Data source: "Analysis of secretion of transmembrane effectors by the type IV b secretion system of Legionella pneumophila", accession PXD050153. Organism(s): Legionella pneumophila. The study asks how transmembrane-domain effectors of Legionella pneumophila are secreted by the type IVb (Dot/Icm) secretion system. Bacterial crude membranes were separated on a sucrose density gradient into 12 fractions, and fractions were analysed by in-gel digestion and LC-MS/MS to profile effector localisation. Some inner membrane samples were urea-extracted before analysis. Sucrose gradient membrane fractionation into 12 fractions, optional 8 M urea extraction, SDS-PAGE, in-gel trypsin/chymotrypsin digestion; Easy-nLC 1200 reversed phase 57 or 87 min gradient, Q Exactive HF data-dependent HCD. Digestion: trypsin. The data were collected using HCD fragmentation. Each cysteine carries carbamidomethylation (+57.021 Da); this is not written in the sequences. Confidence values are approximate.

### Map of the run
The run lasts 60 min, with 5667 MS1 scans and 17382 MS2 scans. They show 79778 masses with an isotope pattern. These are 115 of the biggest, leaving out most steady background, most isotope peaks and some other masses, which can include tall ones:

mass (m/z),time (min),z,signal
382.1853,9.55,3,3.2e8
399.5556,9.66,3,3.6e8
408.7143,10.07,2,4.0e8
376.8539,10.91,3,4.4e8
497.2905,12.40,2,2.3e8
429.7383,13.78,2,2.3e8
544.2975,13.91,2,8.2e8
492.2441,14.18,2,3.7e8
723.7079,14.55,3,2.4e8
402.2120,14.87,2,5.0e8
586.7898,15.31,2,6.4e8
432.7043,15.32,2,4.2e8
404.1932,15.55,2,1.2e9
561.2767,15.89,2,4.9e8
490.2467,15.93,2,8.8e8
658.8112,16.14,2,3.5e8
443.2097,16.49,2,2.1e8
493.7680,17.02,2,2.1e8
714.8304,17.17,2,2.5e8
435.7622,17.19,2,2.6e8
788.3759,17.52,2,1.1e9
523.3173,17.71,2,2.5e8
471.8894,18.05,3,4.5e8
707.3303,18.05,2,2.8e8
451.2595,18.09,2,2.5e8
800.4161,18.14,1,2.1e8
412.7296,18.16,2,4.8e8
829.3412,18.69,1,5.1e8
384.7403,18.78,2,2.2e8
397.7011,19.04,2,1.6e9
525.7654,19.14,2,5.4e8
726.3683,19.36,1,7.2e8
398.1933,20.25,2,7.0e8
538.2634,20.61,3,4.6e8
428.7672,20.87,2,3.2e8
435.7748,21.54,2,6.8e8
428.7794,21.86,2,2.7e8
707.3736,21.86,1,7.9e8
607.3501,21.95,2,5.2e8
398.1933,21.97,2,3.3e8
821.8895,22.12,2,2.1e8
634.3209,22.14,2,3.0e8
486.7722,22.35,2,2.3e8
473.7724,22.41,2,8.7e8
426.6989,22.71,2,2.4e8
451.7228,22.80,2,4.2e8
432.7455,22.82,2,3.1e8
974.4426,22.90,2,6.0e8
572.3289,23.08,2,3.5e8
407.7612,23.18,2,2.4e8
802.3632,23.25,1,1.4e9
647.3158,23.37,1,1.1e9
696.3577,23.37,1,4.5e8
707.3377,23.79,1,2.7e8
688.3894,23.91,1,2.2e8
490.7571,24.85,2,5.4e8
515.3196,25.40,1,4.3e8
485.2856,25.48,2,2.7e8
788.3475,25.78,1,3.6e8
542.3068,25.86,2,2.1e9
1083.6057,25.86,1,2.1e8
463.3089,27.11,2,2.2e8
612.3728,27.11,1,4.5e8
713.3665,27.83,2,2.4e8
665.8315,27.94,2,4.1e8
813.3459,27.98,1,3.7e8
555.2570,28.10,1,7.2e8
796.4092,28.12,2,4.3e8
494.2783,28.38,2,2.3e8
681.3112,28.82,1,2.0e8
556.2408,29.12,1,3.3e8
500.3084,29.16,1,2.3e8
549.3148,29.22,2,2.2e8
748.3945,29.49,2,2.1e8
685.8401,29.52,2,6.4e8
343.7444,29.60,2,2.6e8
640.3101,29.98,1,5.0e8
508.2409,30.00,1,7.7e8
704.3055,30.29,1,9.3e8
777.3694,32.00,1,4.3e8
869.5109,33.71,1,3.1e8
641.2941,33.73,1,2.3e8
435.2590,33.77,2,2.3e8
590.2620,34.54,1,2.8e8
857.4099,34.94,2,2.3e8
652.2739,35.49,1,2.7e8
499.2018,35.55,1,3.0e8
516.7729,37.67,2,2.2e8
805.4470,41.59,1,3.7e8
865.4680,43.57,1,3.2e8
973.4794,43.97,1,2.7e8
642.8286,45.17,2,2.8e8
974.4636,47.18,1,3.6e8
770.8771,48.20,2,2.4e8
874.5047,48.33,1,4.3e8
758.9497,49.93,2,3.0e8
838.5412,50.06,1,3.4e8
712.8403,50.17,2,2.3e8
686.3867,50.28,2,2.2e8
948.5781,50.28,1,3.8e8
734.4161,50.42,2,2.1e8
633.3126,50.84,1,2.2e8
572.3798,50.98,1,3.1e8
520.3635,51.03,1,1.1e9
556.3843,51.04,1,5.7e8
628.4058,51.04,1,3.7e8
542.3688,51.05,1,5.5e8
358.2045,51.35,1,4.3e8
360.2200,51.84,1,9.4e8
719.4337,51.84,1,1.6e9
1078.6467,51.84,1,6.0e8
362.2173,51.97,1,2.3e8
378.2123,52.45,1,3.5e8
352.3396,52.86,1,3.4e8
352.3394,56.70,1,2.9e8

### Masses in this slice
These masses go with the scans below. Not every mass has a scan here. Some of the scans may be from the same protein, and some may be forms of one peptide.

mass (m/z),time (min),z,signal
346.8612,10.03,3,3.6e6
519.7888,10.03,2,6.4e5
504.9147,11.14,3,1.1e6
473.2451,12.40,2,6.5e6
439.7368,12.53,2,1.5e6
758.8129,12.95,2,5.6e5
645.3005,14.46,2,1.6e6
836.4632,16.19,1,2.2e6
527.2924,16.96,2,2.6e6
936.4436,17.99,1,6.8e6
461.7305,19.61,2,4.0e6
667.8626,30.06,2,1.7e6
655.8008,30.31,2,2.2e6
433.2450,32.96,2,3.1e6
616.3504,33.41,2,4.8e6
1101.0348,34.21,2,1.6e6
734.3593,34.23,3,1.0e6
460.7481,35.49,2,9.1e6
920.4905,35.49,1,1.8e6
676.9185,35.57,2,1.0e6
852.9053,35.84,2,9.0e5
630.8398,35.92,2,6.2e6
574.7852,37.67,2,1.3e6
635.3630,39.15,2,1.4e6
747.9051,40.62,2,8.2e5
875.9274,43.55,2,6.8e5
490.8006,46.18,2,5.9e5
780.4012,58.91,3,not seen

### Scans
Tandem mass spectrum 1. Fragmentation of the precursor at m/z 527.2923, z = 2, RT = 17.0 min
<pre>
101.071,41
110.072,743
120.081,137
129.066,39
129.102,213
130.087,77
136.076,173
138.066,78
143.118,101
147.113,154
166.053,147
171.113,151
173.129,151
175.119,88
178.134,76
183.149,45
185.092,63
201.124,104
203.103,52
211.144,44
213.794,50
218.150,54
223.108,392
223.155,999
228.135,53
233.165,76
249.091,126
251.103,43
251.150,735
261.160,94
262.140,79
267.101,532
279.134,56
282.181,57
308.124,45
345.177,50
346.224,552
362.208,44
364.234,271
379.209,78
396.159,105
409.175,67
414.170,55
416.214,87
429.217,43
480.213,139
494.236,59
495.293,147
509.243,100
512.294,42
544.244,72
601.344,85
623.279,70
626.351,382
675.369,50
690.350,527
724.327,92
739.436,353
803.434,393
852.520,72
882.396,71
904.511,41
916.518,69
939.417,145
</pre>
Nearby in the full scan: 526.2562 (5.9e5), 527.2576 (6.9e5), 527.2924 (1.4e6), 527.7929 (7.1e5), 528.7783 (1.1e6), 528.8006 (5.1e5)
Putative peptide: HIIPIAM(+15.99)DK - 99%
Ion assignments:
147.113 y1
262.140 y2
409.175 y3
480.213 y4
690.350 y6
803.434 y7
916.518 y8
251.150 b2
364.234 b3
129.102 y1-18
130.087 y1-17
345.177 y3-64
416.214 y4-64
626.351 y6-64
739.436 y7-64
852.520 y8-64
346.224 b3-18
223.155 a2
495.293 precursor-64(2+)
183.149 int(IP-28)
211.144 int(IP)
282.181 int(PIA)
429.217 int(PIAM(+15.99))
544.244 int(PIAM(+15.99)D)
110.072 imm. H

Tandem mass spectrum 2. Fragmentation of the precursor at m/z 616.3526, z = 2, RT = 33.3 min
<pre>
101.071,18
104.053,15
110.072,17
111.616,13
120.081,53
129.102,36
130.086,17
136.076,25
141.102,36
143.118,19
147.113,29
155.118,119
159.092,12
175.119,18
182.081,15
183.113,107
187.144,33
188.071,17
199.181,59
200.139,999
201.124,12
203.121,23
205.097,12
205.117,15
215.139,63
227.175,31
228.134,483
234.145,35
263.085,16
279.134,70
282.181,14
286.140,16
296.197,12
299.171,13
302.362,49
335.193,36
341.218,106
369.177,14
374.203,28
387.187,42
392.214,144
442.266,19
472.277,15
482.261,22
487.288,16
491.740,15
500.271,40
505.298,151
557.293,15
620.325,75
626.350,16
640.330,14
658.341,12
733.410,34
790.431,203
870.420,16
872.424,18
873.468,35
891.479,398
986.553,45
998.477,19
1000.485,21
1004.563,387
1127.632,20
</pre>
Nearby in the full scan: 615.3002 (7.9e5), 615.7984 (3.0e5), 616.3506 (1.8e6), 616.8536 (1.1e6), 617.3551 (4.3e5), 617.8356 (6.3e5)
Putative peptide: NIITGLDIGTSK - 90%
Ion assignments:
147.113 y1
234.145 y2
335.193 y3
392.214 y4
505.298 y5
620.325 y6
733.410 y7
790.431 y8
891.479 y9
1004.563 y10
228.134 b2
341.218 b3
442.266 b4
129.102 y1-18
130.086 y1-17
374.203 y4-18
487.288 y5-18
873.468 y9-18
986.553 y10-18
482.261 b5-17
200.139 a2
187.144 int(IT-28)
199.181 int(II-28)
215.139 int(IT)
227.175 int(II)
286.140 int(GLD)
387.187 int(TGLD)

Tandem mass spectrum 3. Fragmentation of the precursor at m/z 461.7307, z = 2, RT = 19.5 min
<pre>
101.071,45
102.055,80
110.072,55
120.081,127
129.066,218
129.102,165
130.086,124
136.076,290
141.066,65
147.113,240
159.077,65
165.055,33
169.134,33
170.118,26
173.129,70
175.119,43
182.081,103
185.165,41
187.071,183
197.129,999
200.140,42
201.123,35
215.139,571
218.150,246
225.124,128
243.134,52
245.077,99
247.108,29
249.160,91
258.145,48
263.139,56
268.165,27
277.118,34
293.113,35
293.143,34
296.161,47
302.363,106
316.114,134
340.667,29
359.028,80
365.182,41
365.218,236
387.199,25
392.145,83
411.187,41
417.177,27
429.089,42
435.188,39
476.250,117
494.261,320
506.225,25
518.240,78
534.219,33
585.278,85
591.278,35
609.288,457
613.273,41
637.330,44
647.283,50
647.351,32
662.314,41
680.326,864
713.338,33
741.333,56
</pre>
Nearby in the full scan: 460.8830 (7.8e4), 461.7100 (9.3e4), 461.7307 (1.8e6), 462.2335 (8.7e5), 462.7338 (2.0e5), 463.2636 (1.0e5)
Putative peptide: EIADEFAK - 99%
Ion assignments:
147.113 y1
218.150 y2
365.218 y3
494.261 y4
609.288 y5
680.326 y6
340.667 y6(2+)
243.134 b2
129.102 y1-18
130.086 y1-17
200.140 y2-18
201.123 y2-17
476.250 y4-18
591.278 y5-18
662.314 y6-18
225.124 b2-18
296.161 b3-18
411.187 b4-18
102.055 a1
215.139 a2
159.077 int(AD-28)
187.071 int(AD)
245.077 int(DE)
277.118 int(EF)
316.114 int(ADE)
392.145 int(DEF)
120.081 imm. F

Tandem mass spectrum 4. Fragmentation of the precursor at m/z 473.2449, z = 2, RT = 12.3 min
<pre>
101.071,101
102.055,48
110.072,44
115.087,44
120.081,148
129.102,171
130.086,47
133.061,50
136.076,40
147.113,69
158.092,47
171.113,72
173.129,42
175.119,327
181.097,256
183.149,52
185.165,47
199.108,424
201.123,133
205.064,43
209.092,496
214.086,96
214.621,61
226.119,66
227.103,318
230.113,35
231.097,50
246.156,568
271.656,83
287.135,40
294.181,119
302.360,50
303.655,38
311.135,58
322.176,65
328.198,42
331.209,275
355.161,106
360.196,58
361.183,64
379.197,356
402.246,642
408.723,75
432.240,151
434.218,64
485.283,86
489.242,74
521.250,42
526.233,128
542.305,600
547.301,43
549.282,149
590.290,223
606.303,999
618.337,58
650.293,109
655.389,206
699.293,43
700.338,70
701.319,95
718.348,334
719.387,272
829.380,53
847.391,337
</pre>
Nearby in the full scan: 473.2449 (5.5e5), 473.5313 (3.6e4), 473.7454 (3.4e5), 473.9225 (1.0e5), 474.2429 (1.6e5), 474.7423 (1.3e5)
Putative peptide: EPIGM(+15.99)AGVR - 99%
Ion assignments:
175.119 y1
331.209 y3
402.246 y4
549.282 y5
606.303 y6
303.655 y6(2+)
719.387 y7
360.196 y7(2+)
408.723 y8(2+)
227.103 b2
158.092 y1-17
485.283 y5-64
542.305 y6-64
271.656 y6-64(2+)
655.389 y7-64
328.198 y7-64(2+)
209.092 b2-18
322.176 b3-18
379.197 b4-18
526.233 b5-18
102.055 a1
199.108 a2
171.113 int(IG)
205.064 int(GM(+15.99))

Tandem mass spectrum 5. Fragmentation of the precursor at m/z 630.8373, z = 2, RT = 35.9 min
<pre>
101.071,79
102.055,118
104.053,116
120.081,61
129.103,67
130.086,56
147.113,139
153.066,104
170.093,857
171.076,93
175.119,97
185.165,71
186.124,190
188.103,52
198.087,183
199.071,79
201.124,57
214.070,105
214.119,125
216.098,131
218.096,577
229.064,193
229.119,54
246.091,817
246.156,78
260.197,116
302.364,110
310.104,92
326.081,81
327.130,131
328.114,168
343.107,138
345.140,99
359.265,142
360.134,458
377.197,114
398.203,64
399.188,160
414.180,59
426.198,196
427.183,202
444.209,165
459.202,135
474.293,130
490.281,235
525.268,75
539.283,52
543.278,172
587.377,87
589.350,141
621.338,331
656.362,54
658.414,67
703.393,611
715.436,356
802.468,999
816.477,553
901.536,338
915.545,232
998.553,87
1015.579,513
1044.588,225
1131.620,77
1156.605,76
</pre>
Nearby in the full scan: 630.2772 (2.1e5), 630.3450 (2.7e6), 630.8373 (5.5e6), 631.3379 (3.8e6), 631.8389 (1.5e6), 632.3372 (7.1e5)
Putative peptide: NMNVSGALDVLK - 99%
Ion assignments:
147.113 y1
260.197 y2
359.265 y3
474.293 y4
587.377 y5
658.414 y6
715.436 y7
802.468 y8
901.536 y9
1015.579 y10
246.091 b2
360.134 b3
459.202 b4
129.103 y1-18
130.086 y1-17
998.553 y10-17
229.064 b2-17
343.107 b3-17
218.096 a2
186.124 int(NV-28)
198.087 int(SGA-18)
201.124 int(LD-28)
214.119 int(NV)
216.098 int(SGA)
229.119 int(LD)
104.053 imm. M

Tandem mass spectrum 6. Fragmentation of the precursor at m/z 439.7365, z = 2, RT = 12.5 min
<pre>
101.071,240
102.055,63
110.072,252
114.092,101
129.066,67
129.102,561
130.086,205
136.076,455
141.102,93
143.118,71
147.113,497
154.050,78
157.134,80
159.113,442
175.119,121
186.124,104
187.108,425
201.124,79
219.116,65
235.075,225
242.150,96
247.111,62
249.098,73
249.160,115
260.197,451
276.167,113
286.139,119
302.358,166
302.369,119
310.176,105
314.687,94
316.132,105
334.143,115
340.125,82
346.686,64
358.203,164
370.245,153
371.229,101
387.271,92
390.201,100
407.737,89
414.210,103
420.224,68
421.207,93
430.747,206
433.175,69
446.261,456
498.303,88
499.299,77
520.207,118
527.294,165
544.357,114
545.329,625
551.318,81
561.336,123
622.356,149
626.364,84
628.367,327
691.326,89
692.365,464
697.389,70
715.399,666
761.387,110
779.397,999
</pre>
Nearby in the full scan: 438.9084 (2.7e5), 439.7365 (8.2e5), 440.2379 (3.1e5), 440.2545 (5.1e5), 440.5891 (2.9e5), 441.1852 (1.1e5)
Putative peptide: VSM(+15.99)VGEIK - 99%
Ion assignments:
147.113 y1
260.197 y2
446.261 y4
545.329 y5
692.365 y6
346.686 y6(2+)
779.397 y7
390.201 y7(2+)
187.108 b2
334.143 b3
129.102 y1-18
130.086 y1-17
371.229 y3-18
628.367 y6-64
314.687 y6-64(2+)
715.399 y7-64
761.387 y7-18
358.203 y7-64(2+)
316.132 b3-18
159.113 a2
407.737 precursor-64(2+)
219.116 int(M(+15.99)V-28)
235.075 int(SM(+15.99))
247.111 int(M(+15.99)V)
286.139 int(VGE)
433.175 int(M(+15.99)VGE)
102.055 imm. E

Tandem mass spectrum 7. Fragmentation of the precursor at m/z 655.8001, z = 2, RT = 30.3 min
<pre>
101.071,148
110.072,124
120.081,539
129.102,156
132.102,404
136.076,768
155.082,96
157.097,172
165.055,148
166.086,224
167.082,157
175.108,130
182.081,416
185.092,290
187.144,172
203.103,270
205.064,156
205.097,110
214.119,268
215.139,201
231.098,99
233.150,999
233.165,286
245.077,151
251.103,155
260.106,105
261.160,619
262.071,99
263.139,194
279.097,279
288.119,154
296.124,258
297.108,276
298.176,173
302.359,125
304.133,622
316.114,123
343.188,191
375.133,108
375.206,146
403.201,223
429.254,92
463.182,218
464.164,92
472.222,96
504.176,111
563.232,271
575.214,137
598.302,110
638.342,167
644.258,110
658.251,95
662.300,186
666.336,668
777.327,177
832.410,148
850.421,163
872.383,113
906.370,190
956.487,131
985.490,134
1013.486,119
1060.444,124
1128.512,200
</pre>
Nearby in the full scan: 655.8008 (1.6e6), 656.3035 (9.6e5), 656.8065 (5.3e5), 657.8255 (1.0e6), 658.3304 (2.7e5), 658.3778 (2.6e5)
Putative peptide: VGM(+15.99)VCVDEATTL - 99%
Ion assignments:
132.102 y1
233.150 y2
157.097 b2
304.133 b3
403.201 b4
563.232 b5
662.300 b6
777.327 b7
906.370 b8
215.139 y2-18
598.302 b6-64
1060.444 b10-18
129.102 a2
375.206 a4
316.114 int(DEA)
375.133 int(CVD)
464.164 int(GM(+15.99)VC)
504.176 int(CVDE)

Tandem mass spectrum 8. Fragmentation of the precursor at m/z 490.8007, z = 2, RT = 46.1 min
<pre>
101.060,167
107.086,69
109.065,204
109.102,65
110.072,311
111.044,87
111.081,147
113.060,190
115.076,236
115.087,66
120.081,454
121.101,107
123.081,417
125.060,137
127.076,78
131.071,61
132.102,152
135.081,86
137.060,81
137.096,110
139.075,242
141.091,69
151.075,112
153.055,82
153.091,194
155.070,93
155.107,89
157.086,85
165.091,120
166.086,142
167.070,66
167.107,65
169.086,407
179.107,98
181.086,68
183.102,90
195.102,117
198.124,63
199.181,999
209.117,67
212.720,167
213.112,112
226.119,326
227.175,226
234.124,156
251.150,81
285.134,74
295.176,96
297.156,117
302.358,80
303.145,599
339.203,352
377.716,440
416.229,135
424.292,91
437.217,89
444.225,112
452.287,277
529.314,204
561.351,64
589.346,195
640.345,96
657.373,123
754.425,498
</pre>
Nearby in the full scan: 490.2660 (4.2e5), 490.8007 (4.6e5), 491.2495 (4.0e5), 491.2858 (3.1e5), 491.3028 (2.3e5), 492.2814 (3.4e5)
Putative peptide: LLPQLIHF - 99%
Ion assignments:
166.086 y1
303.145 y2
416.229 y3
529.314 y4
657.373 y5
754.425 y6
377.716 y6(2+)
227.175 b2
452.287 b4
285.134 y2-18
640.345 y5-17
199.181 a2
424.292 a4
198.124 int(PQ-28)
226.119 int(PQ)
251.150 int(IH)
339.203 int(LPQ)
589.346 int(PQLIH)
110.072 imm. H
120.081 imm. F

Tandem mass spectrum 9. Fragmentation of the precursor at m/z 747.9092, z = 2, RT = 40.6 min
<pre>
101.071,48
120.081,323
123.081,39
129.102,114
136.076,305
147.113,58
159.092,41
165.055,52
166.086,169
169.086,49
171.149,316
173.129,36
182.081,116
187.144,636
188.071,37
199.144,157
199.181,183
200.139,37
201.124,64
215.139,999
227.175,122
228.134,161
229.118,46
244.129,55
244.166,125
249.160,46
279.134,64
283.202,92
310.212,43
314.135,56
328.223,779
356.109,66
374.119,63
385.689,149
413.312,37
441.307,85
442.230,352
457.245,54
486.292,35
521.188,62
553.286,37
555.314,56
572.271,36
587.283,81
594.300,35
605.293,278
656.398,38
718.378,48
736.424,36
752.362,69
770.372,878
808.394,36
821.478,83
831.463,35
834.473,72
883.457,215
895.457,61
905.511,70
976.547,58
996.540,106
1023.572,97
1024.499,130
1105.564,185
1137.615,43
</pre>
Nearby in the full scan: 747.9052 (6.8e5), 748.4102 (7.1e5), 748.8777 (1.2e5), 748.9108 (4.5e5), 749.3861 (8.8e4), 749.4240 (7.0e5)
Putative peptide: unassigned

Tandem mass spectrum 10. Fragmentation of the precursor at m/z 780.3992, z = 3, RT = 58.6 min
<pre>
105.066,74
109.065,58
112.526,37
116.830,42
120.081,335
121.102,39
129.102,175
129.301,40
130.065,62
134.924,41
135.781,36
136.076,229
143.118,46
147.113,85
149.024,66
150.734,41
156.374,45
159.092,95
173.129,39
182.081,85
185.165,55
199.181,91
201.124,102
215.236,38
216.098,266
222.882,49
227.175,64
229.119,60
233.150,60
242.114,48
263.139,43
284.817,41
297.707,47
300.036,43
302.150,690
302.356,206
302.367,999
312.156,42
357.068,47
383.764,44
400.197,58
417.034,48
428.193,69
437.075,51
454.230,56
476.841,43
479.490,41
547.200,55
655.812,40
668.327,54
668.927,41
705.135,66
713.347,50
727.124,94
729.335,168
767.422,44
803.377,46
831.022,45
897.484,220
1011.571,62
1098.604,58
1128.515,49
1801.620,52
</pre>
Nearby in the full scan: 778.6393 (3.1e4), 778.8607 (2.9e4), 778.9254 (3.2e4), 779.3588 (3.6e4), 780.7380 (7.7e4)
Putative peptide: unidentified

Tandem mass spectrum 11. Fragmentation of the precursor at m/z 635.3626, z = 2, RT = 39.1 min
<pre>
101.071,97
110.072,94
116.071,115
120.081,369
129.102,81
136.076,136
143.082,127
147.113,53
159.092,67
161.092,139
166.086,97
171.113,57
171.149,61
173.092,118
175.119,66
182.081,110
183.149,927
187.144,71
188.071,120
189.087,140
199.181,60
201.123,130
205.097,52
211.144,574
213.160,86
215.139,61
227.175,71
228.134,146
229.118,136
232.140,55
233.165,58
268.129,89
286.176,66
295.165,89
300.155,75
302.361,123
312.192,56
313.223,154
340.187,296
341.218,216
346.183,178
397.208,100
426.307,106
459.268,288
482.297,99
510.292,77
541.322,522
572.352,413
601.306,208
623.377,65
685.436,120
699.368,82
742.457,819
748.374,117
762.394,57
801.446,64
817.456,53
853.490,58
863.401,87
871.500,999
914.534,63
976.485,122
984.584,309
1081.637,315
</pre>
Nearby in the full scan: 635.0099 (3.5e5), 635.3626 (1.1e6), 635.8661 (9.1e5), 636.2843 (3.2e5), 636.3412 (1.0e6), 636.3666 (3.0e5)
Putative peptide: STPLEGLLINGR - 99%
Ion assignments:
175.119 y1
232.140 y2
346.183 y3
459.268 y4
572.352 y5
685.436 y6
742.457 y7
871.500 y8
984.584 y9
1081.637 y10
541.322 y10(2+)
189.087 b2
853.490 y8-18
268.129 b3-18
161.092 a2
171.113 int(GL)
183.149 int(PL-28)
199.181 int(LL-28)
211.144 int(PL)
227.175 int(LL)
228.134 int(IN)
300.155 int(LEG)
312.192 int(TPL)
340.187 int(PLE)
341.218 int(LIN)
397.208 int(PLEG)
510.292 int(PLEGL)
623.377 int(PLEGLL)

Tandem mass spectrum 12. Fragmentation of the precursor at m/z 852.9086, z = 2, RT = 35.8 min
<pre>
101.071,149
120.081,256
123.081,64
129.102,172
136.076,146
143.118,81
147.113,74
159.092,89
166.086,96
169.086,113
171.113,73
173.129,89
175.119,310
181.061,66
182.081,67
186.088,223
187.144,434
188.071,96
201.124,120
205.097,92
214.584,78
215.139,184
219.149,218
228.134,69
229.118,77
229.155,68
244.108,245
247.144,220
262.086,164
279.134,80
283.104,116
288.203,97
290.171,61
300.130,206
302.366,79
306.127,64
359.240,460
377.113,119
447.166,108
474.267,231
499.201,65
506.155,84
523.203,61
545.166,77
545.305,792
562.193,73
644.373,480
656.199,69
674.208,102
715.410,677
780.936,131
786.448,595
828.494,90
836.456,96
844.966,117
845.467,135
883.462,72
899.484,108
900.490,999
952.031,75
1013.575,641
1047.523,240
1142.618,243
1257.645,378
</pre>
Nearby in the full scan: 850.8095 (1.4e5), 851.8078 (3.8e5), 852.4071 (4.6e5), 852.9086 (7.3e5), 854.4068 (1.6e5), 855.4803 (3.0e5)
Putative peptide: ANNM(+15.99)DELNAAVADALR via the M+1 peak - 99%
Ion assignments:
175.119 y1
288.203 y2
359.240 y3
474.267 y4
545.305 y5
644.373 y6
715.410 y7
786.448 y8
900.490 y9
1013.575 y10
1142.618 y11
1257.645 y12
186.088 b2
300.130 b3
447.166 b4
562.193 b5
883.462 y9-17
283.104 b3-17
545.166 b5-17
674.208 b6-17
143.118 int(AV-28)
171.113 int(AV)
228.134 int(LN)
262.086 int(NM(+15.99))
377.113 int(NM(+15.99)D)
506.155 int(NM(+15.99)DE)

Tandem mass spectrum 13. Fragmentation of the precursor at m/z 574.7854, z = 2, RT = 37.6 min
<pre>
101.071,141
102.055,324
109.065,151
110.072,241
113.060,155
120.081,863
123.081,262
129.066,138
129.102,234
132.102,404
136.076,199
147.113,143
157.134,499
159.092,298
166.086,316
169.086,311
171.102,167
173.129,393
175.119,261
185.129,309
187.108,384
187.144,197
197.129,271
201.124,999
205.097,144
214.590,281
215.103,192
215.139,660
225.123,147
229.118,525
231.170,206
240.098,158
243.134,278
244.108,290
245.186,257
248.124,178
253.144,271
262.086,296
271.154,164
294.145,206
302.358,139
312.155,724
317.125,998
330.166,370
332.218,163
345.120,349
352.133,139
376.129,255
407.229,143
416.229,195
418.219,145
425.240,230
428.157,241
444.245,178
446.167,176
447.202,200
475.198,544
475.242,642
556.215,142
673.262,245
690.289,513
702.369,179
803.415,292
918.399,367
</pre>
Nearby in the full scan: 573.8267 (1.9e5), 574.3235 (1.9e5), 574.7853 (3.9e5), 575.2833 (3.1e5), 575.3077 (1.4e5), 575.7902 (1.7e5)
Putative peptide: NM(+15.99)NVSGALDVL - 90%
Ion assignments:
132.102 y1
231.170 y2
262.086 b2
376.129 b3
475.198 b4
690.289 b7
918.399 b9
673.262 b7-17
447.202 a4

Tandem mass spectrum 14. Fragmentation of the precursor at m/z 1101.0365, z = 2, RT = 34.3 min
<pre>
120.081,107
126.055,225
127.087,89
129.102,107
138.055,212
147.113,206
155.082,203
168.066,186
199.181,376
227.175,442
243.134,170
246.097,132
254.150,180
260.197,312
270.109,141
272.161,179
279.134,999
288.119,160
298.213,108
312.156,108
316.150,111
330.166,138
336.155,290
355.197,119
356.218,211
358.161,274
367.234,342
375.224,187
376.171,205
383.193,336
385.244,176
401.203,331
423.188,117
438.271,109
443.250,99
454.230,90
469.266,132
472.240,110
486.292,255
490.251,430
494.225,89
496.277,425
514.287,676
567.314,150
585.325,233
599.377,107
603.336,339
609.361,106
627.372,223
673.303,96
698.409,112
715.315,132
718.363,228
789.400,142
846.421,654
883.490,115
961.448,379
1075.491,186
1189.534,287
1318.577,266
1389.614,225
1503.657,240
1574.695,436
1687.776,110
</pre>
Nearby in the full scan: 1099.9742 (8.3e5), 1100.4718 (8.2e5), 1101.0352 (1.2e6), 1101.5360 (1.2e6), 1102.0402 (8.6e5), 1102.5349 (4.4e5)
Putative peptide: LLESAIANAENNN(+0.98)GADIDDLK - 99%
Ion assignments:
147.113 y1
260.197 y2
375.224 y3
490.251 y4
603.336 y5
718.363 y6
789.400 y7
846.421 y8
961.448 y9
1075.491 y10
1189.534 y11
1318.577 y12
1389.614 y13
1503.657 y14
1574.695 y15
1687.776 y16
227.175 b2
356.218 b3
443.250 b4
514.287 b5
627.372 b6
698.409 b7
883.490 b9
129.102 y1-18
472.240 y4-18
585.325 y5-18
496.277 b5-18
609.361 b6-18
199.181 a2
486.292 a5
599.377 a6
243.134 int(LE)
254.150 int(SAI-18)
270.109 int(ESA-18)
272.161 int(SAI)
288.119 int(ESA)
312.156 int(LES-18)
330.166 int(LES)
401.203 int(LESA)

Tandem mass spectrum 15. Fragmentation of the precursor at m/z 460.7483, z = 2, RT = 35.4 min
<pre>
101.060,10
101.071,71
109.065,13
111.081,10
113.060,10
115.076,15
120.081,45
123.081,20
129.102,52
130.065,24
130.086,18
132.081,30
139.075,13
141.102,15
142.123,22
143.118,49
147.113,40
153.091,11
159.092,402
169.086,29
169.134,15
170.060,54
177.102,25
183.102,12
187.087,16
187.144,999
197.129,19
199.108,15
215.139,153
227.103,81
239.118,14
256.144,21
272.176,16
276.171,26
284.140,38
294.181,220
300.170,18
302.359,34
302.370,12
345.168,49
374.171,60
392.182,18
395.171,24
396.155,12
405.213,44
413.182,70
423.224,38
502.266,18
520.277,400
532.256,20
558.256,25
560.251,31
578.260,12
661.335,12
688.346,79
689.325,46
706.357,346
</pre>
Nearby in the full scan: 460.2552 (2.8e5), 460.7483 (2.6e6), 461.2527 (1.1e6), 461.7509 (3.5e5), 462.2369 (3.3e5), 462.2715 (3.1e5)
Putative peptide: TLWPEFK - 99%
Ion assignments:
147.113 y1
294.181 y2
423.224 y3
520.277 y4
706.357 y5
215.139 b2
129.102 y1-18
130.086 y1-17
276.171 y2-18
405.213 y3-18
502.266 y4-18
688.346 y5-18
689.325 y5-17
345.168 y5-17(2+)
197.129 b2-18
187.144 a2
199.108 int(PE-28)
227.103 int(PE)
256.144 int(WP-28)
272.176 int(LW-28)
284.140 int(WP)
300.170 int(LW)
374.171 int(PEF)
395.171 int(WPE-18)
413.182 int(WPE)
560.251 int(WPEF)
120.081 imm. F
159.092 imm. W

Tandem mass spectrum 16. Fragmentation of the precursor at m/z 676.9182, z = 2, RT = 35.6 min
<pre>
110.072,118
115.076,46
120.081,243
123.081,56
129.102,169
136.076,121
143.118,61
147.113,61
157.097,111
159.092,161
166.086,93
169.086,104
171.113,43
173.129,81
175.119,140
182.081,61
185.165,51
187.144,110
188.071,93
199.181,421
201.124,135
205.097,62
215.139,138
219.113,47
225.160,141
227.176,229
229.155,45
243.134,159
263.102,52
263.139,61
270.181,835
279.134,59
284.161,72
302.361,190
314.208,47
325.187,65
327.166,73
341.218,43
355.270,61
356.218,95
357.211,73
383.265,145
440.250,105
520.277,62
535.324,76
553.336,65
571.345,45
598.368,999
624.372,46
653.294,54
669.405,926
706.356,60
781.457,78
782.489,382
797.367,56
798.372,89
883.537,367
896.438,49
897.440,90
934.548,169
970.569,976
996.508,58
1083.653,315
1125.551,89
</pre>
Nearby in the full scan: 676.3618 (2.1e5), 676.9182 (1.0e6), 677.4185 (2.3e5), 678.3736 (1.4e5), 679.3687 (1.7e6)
Putative peptide: GVIISTLAPGAVVR - 99%
Ion assignments:
175.119 y1
598.368 y6
669.405 y7
782.489 y8
883.537 y9
970.569 y10
1083.653 y11
157.097 b2
270.181 b3
383.265 b4
571.345 b6
553.336 b6-18
129.102 a2
355.270 a4
143.118 int(AV-28)
171.113 int(AV)
173.129 int(IS-28)
187.144 int(TL-28)
199.181 int(II-28)
201.124 int(IS)
215.139 int(TL)
227.176 int(II)
314.208 int(IIS)
325.187 int(PGAV)

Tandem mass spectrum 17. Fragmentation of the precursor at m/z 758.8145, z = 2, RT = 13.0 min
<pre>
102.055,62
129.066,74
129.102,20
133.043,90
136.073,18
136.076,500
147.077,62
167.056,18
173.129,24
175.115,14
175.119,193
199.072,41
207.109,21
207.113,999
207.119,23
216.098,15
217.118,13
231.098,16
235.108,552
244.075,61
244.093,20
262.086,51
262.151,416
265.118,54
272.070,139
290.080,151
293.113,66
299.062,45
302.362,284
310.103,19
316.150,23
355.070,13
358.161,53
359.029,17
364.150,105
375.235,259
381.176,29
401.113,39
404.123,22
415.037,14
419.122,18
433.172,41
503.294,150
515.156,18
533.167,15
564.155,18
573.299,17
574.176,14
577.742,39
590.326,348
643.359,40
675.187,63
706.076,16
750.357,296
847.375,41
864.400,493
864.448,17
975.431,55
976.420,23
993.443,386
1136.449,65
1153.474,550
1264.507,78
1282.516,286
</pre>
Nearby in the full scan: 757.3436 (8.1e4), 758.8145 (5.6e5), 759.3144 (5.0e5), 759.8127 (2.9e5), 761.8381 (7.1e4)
Putative peptide: AYECENCSQLSR - 99%
Ion assignments:
175.119 y1
262.151 y2
375.235 y3
503.294 y4
590.326 y5
750.357 y6
864.400 y7
993.443 y8
1153.474 y9
1282.516 y10
235.108 b2
364.150 b3
573.299 y5-17
847.375 y7-17
975.431 y8-18
976.420 y8-17
1136.449 y9-17
1264.507 y10-18
207.113 a2
216.098 int(SQ)
244.093 int(EN)
262.086 int(EC-28)
265.118 int(YE-28)
272.070 int(EC-18)
290.080 int(EC)
293.113 int(YE)
401.113 int(ECE-18)
404.123 int(CEN)
419.122 int(ECE)
533.167 int(ECEN)
564.155 int(CENC)
102.055 imm. E
133.043 imm. C(cam)
136.076 imm. Y

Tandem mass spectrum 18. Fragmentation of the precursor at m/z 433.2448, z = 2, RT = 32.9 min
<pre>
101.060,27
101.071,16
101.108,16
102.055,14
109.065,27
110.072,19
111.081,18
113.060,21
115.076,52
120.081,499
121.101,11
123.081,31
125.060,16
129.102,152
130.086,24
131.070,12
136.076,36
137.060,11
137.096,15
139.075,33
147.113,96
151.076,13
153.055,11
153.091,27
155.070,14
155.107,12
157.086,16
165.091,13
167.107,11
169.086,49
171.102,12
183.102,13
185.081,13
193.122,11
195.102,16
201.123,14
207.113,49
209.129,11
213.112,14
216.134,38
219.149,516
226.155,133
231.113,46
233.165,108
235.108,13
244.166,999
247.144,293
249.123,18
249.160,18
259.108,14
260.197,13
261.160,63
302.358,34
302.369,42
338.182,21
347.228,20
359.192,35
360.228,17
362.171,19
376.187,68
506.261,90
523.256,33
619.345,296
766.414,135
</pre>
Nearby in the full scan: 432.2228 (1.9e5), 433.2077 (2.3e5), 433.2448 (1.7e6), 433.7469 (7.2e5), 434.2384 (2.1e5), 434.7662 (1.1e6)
Putative peptide: VFIFDPK - 99%
Ion assignments:
147.113 y1
244.166 y2
359.192 y3
506.261 y4
619.345 y5
766.414 y6
247.144 b2
360.228 b3
129.102 y1-18
130.086 y1-17
226.155 y2-18
219.149 a2
233.165 int(FI-28)
261.160 int(FI)
376.187 int(IFD)
523.256 int(FIFD)
101.108 imm. K
120.081 imm. F

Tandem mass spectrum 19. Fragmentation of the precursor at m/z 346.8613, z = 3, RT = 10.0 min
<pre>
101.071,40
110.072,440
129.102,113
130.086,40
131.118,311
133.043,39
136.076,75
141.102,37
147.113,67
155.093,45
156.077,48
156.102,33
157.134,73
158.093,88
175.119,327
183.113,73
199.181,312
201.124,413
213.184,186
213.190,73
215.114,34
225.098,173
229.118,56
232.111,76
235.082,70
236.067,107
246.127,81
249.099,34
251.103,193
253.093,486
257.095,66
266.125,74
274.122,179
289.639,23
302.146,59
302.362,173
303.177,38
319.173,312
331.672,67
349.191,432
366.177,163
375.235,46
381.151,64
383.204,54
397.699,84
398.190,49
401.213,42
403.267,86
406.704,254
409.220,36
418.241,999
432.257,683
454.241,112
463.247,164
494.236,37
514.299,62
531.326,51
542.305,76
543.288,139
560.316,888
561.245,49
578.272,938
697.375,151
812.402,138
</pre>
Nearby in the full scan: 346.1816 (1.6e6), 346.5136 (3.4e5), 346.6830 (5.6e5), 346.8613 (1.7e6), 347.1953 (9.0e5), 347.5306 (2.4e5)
Putative peptide: IIDHQGSIR - 99%
Ion assignments:
175.119 y1
375.235 y3
432.257 y4
560.316 y5
697.375 y6
349.191 y6(2+)
812.402 y7
406.704 y7(2+)
463.247 y8(2+)
158.093 y1-17
542.305 y5-18
543.288 y5-17
397.699 y7-18(2+)
398.190 y7-17(2+)
454.241 y8-18(2+)
199.181 a2
183.113 int(SI-18)
201.124 int(SI)
225.098 int(DH-28)
229.118 int(ID)
253.093 int(DH)
266.125 int(HQ)
366.177 int(IDH)
381.151 int(DHQ)
494.236 int(IDHQ)
101.071 imm. Q
110.072 imm. H

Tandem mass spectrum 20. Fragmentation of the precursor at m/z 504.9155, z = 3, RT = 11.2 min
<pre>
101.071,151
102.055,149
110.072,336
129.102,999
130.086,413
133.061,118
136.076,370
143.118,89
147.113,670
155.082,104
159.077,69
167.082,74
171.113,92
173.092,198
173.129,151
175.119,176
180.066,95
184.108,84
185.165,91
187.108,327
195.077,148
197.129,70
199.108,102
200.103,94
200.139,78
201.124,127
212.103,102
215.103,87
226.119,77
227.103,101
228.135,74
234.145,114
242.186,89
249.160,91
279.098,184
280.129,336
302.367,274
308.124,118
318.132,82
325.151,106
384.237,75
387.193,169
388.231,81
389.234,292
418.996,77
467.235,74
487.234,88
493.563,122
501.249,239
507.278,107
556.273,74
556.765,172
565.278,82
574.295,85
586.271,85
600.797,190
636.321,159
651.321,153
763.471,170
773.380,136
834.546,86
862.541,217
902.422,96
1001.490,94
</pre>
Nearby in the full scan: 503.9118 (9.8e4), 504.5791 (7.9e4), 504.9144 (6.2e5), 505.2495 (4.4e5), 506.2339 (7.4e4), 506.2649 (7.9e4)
Putative peptide: NPTAQVEHEATTSK - 99%
Ion assignments:
147.113 y1
234.145 y2
507.278 y5
636.321 y6
773.380 y7
387.193 y7(2+)
902.422 y8
1001.490 y9
501.249 y9(2+)
565.278 y10(2+)
600.797 y11(2+)
651.321 y12(2+)
212.103 b2
129.102 y1-18
130.086 y1-17
556.273 y10-18(2+)
556.765 y10-17(2+)
195.077 b2-17
184.108 a2
101.071 imm. Q
102.055 imm. E
110.072 imm. H

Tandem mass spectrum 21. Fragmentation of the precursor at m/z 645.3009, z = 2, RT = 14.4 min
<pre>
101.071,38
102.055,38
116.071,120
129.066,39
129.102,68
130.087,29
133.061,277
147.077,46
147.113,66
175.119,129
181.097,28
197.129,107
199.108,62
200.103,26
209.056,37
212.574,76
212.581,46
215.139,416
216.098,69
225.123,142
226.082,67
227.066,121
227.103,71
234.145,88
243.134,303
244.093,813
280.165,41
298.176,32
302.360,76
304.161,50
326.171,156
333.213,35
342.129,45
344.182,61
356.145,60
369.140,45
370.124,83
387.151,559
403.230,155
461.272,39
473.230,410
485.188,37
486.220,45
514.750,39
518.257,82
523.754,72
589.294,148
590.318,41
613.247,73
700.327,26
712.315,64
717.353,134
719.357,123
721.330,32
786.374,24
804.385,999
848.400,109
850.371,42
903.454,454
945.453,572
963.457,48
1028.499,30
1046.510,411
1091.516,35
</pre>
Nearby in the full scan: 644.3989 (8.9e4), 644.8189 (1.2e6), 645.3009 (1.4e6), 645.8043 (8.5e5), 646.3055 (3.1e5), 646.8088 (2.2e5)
Putative peptide: DQE(+14.02)VSQADVER - 90%
Ion assignments:
175.119 y1
304.161 y2
403.230 y3
518.257 y4
589.294 y5
717.353 y6
804.385 y7
903.454 y8
1046.510 y9
523.754 y9(2+)
244.093 b2
387.151 b3
486.220 b4
700.327 y6-17
786.374 y7-18
1028.499 y9-18
514.750 y9-18(2+)
226.082 b2-18
227.066 b2-17
369.140 b3-18
370.124 b3-17
216.098 a2
200.103 int(QA)
215.139 int(E(+14.02)V-28)
225.123 int(E(+14.02)V-18)
243.134 int(E(+14.02)V)
101.071 imm. Q
102.055 imm. E

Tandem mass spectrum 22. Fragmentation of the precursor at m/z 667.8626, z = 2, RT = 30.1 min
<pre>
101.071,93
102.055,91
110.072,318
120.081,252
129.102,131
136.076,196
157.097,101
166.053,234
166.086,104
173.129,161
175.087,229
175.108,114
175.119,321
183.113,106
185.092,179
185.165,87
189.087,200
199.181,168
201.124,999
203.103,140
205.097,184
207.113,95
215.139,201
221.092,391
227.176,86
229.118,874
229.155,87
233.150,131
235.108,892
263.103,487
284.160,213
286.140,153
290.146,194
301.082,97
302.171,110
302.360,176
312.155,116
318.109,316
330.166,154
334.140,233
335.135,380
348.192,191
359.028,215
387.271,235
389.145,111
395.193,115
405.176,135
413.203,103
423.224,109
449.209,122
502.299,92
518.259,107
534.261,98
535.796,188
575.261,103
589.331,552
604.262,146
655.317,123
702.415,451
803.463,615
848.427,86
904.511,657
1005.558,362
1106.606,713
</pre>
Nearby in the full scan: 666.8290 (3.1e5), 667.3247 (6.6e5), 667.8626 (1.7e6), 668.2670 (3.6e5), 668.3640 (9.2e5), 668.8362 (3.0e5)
Putative peptide: VETTTTISDLVR - 99%
Ion assignments:
175.119 y1
387.271 y3
502.299 y4
589.331 y5
702.415 y6
803.463 y7
904.511 y8
1005.558 y9
1106.606 y10
229.118 b2
330.166 b3
312.155 b3-18
413.203 b4-18
201.124 a2
302.171 a3
175.108 int(TT-28)
185.092 int(TT-18)
203.103 int(TT)
215.139 int(TI)
102.055 imm. E

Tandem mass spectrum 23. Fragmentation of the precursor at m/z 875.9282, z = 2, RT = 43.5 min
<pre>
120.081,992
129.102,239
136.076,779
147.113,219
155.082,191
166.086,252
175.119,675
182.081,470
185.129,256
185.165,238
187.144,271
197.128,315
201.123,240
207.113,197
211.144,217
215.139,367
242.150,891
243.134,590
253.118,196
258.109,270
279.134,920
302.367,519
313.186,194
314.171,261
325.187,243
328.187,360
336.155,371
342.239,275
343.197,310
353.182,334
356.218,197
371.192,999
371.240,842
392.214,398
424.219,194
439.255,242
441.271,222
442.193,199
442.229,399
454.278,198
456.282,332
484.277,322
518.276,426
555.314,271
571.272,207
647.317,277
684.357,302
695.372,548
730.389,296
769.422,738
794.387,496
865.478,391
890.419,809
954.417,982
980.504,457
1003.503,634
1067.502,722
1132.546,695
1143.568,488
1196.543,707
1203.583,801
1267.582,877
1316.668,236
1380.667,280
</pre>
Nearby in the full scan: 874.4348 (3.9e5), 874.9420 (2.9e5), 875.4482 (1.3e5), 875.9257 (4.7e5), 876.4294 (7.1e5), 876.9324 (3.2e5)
Putative peptide: GAIELAELCFEM(+15.99)PVR - 99%
Ion assignments:
175.119 y1
371.240 y3
518.276 y4
647.317 y5
794.387 y6
954.417 y7
1067.502 y8
1196.543 y9
1267.582 y10
1380.667 y11
242.150 b3
371.192 b4
484.277 b5
555.314 b6
684.357 b7
454.278 y4-64
730.389 y6-64
890.419 y7-64
1003.503 y8-64
1132.546 y9-64
1203.583 y10-64
1316.668 y11-64
353.182 b4-18
343.197 a4
456.282 a5
314.171 int(AIE)
356.218 int(IEL)
120.081 imm. F

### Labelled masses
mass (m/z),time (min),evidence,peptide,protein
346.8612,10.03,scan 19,IIDHQGSIR,ftsA
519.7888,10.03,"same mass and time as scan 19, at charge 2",IIDHQGSIR,ftsA
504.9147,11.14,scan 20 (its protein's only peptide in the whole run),NPTAQVEHEATTSK,sufB (rests on one peptide)
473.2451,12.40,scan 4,EPIGM(+15.99)AGVR,ftsA
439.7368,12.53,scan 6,VSM(+15.99)VGEIK,ddl
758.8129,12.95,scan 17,AYECENCSQLSR,DUF4785 family protein (A0AAN5T055)
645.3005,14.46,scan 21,DQE(+14.02)VSQADVER,ftsA
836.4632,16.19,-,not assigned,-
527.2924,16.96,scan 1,HIIPIAM(+15.99)DK,ddl
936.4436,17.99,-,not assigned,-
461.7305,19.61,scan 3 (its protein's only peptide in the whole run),EIADEFAK,panC (rests on one peptide)
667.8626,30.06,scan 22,VETTTTISDLVR,mavL
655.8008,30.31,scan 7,VGM(+15.99)VCVDEATTL,rplV
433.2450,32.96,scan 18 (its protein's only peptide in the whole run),VFIFDPK,Enhanced entry protein EnhA (A0A128TSY4) (rests on one peptide)
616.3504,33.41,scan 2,NIITGLDIGTSK,ftsA
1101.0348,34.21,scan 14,LLESAIANAENNN(+0.98)GADIDDLK,rplV
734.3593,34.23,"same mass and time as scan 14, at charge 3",LLESAIANAENNN(+0.98)GADIDDLK,rplV
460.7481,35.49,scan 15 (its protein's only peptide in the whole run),TLWPEFK,cytochrome-c oxidase (A0A2S6EUJ7) (rests on one peptide)
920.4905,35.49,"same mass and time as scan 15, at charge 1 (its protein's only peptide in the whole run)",TLWPEFK,cytochrome-c oxidase (A0A2S6EUJ7) (rests on one peptide)
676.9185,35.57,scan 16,GVIISTLAPGAVVR,DUF4785 family protein (A0AAN5T055)
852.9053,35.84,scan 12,ANNM(+15.99)DELNAAVADALR via the M+1 peak,ddl
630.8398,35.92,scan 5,NMNVSGALDVLK,rplV
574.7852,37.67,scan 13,NM(+15.99)NVSGALDVL,rplV
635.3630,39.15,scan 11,STPLEGLLINGR,ddl
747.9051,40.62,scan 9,not assigned,-
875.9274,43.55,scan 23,GAIELAELCFEM(+15.99)PVR,ftsA
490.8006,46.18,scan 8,LLPQLIHF,mavL
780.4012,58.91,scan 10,not assigned,-

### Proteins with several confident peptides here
- Scans 1, 6, 11 and 12: 4 peptides of D-alanine--D-alanine ligase (ddl, Q5ZSA7). These scans cover residues 38-46, 72-83, 190-205 and 237-244 of its 364 residues.
- Scans 2, 4, 19, 21 and 23: 5 peptides of Cell division protein FtsA (ftsA, A0AAN5P865). These scans cover residues 8-19, 101-111, 136-153 and 336-350 of its 412 residues.
- Scans 5, 7, 13 and 14: 4 peptides of Large ribosomal subunit protein uL22 (rplV, Q5ZYN8). These scans cover residues 27-38 and 51-83 of its 112 residues.
- Scans 8 and 22: 2 peptides of Dot/Icm T4SS effector MavL (mavL, A0AAN5PF29). These scans cover residues 197-204 and 415-426 of its 455 residues.
- Scans 16 and 17: 2 peptides of DUF4785 family protein (JBJ86_05130, A0AAN5T055). These scans cover residues 29-40 and 79-92 of its 392 residues.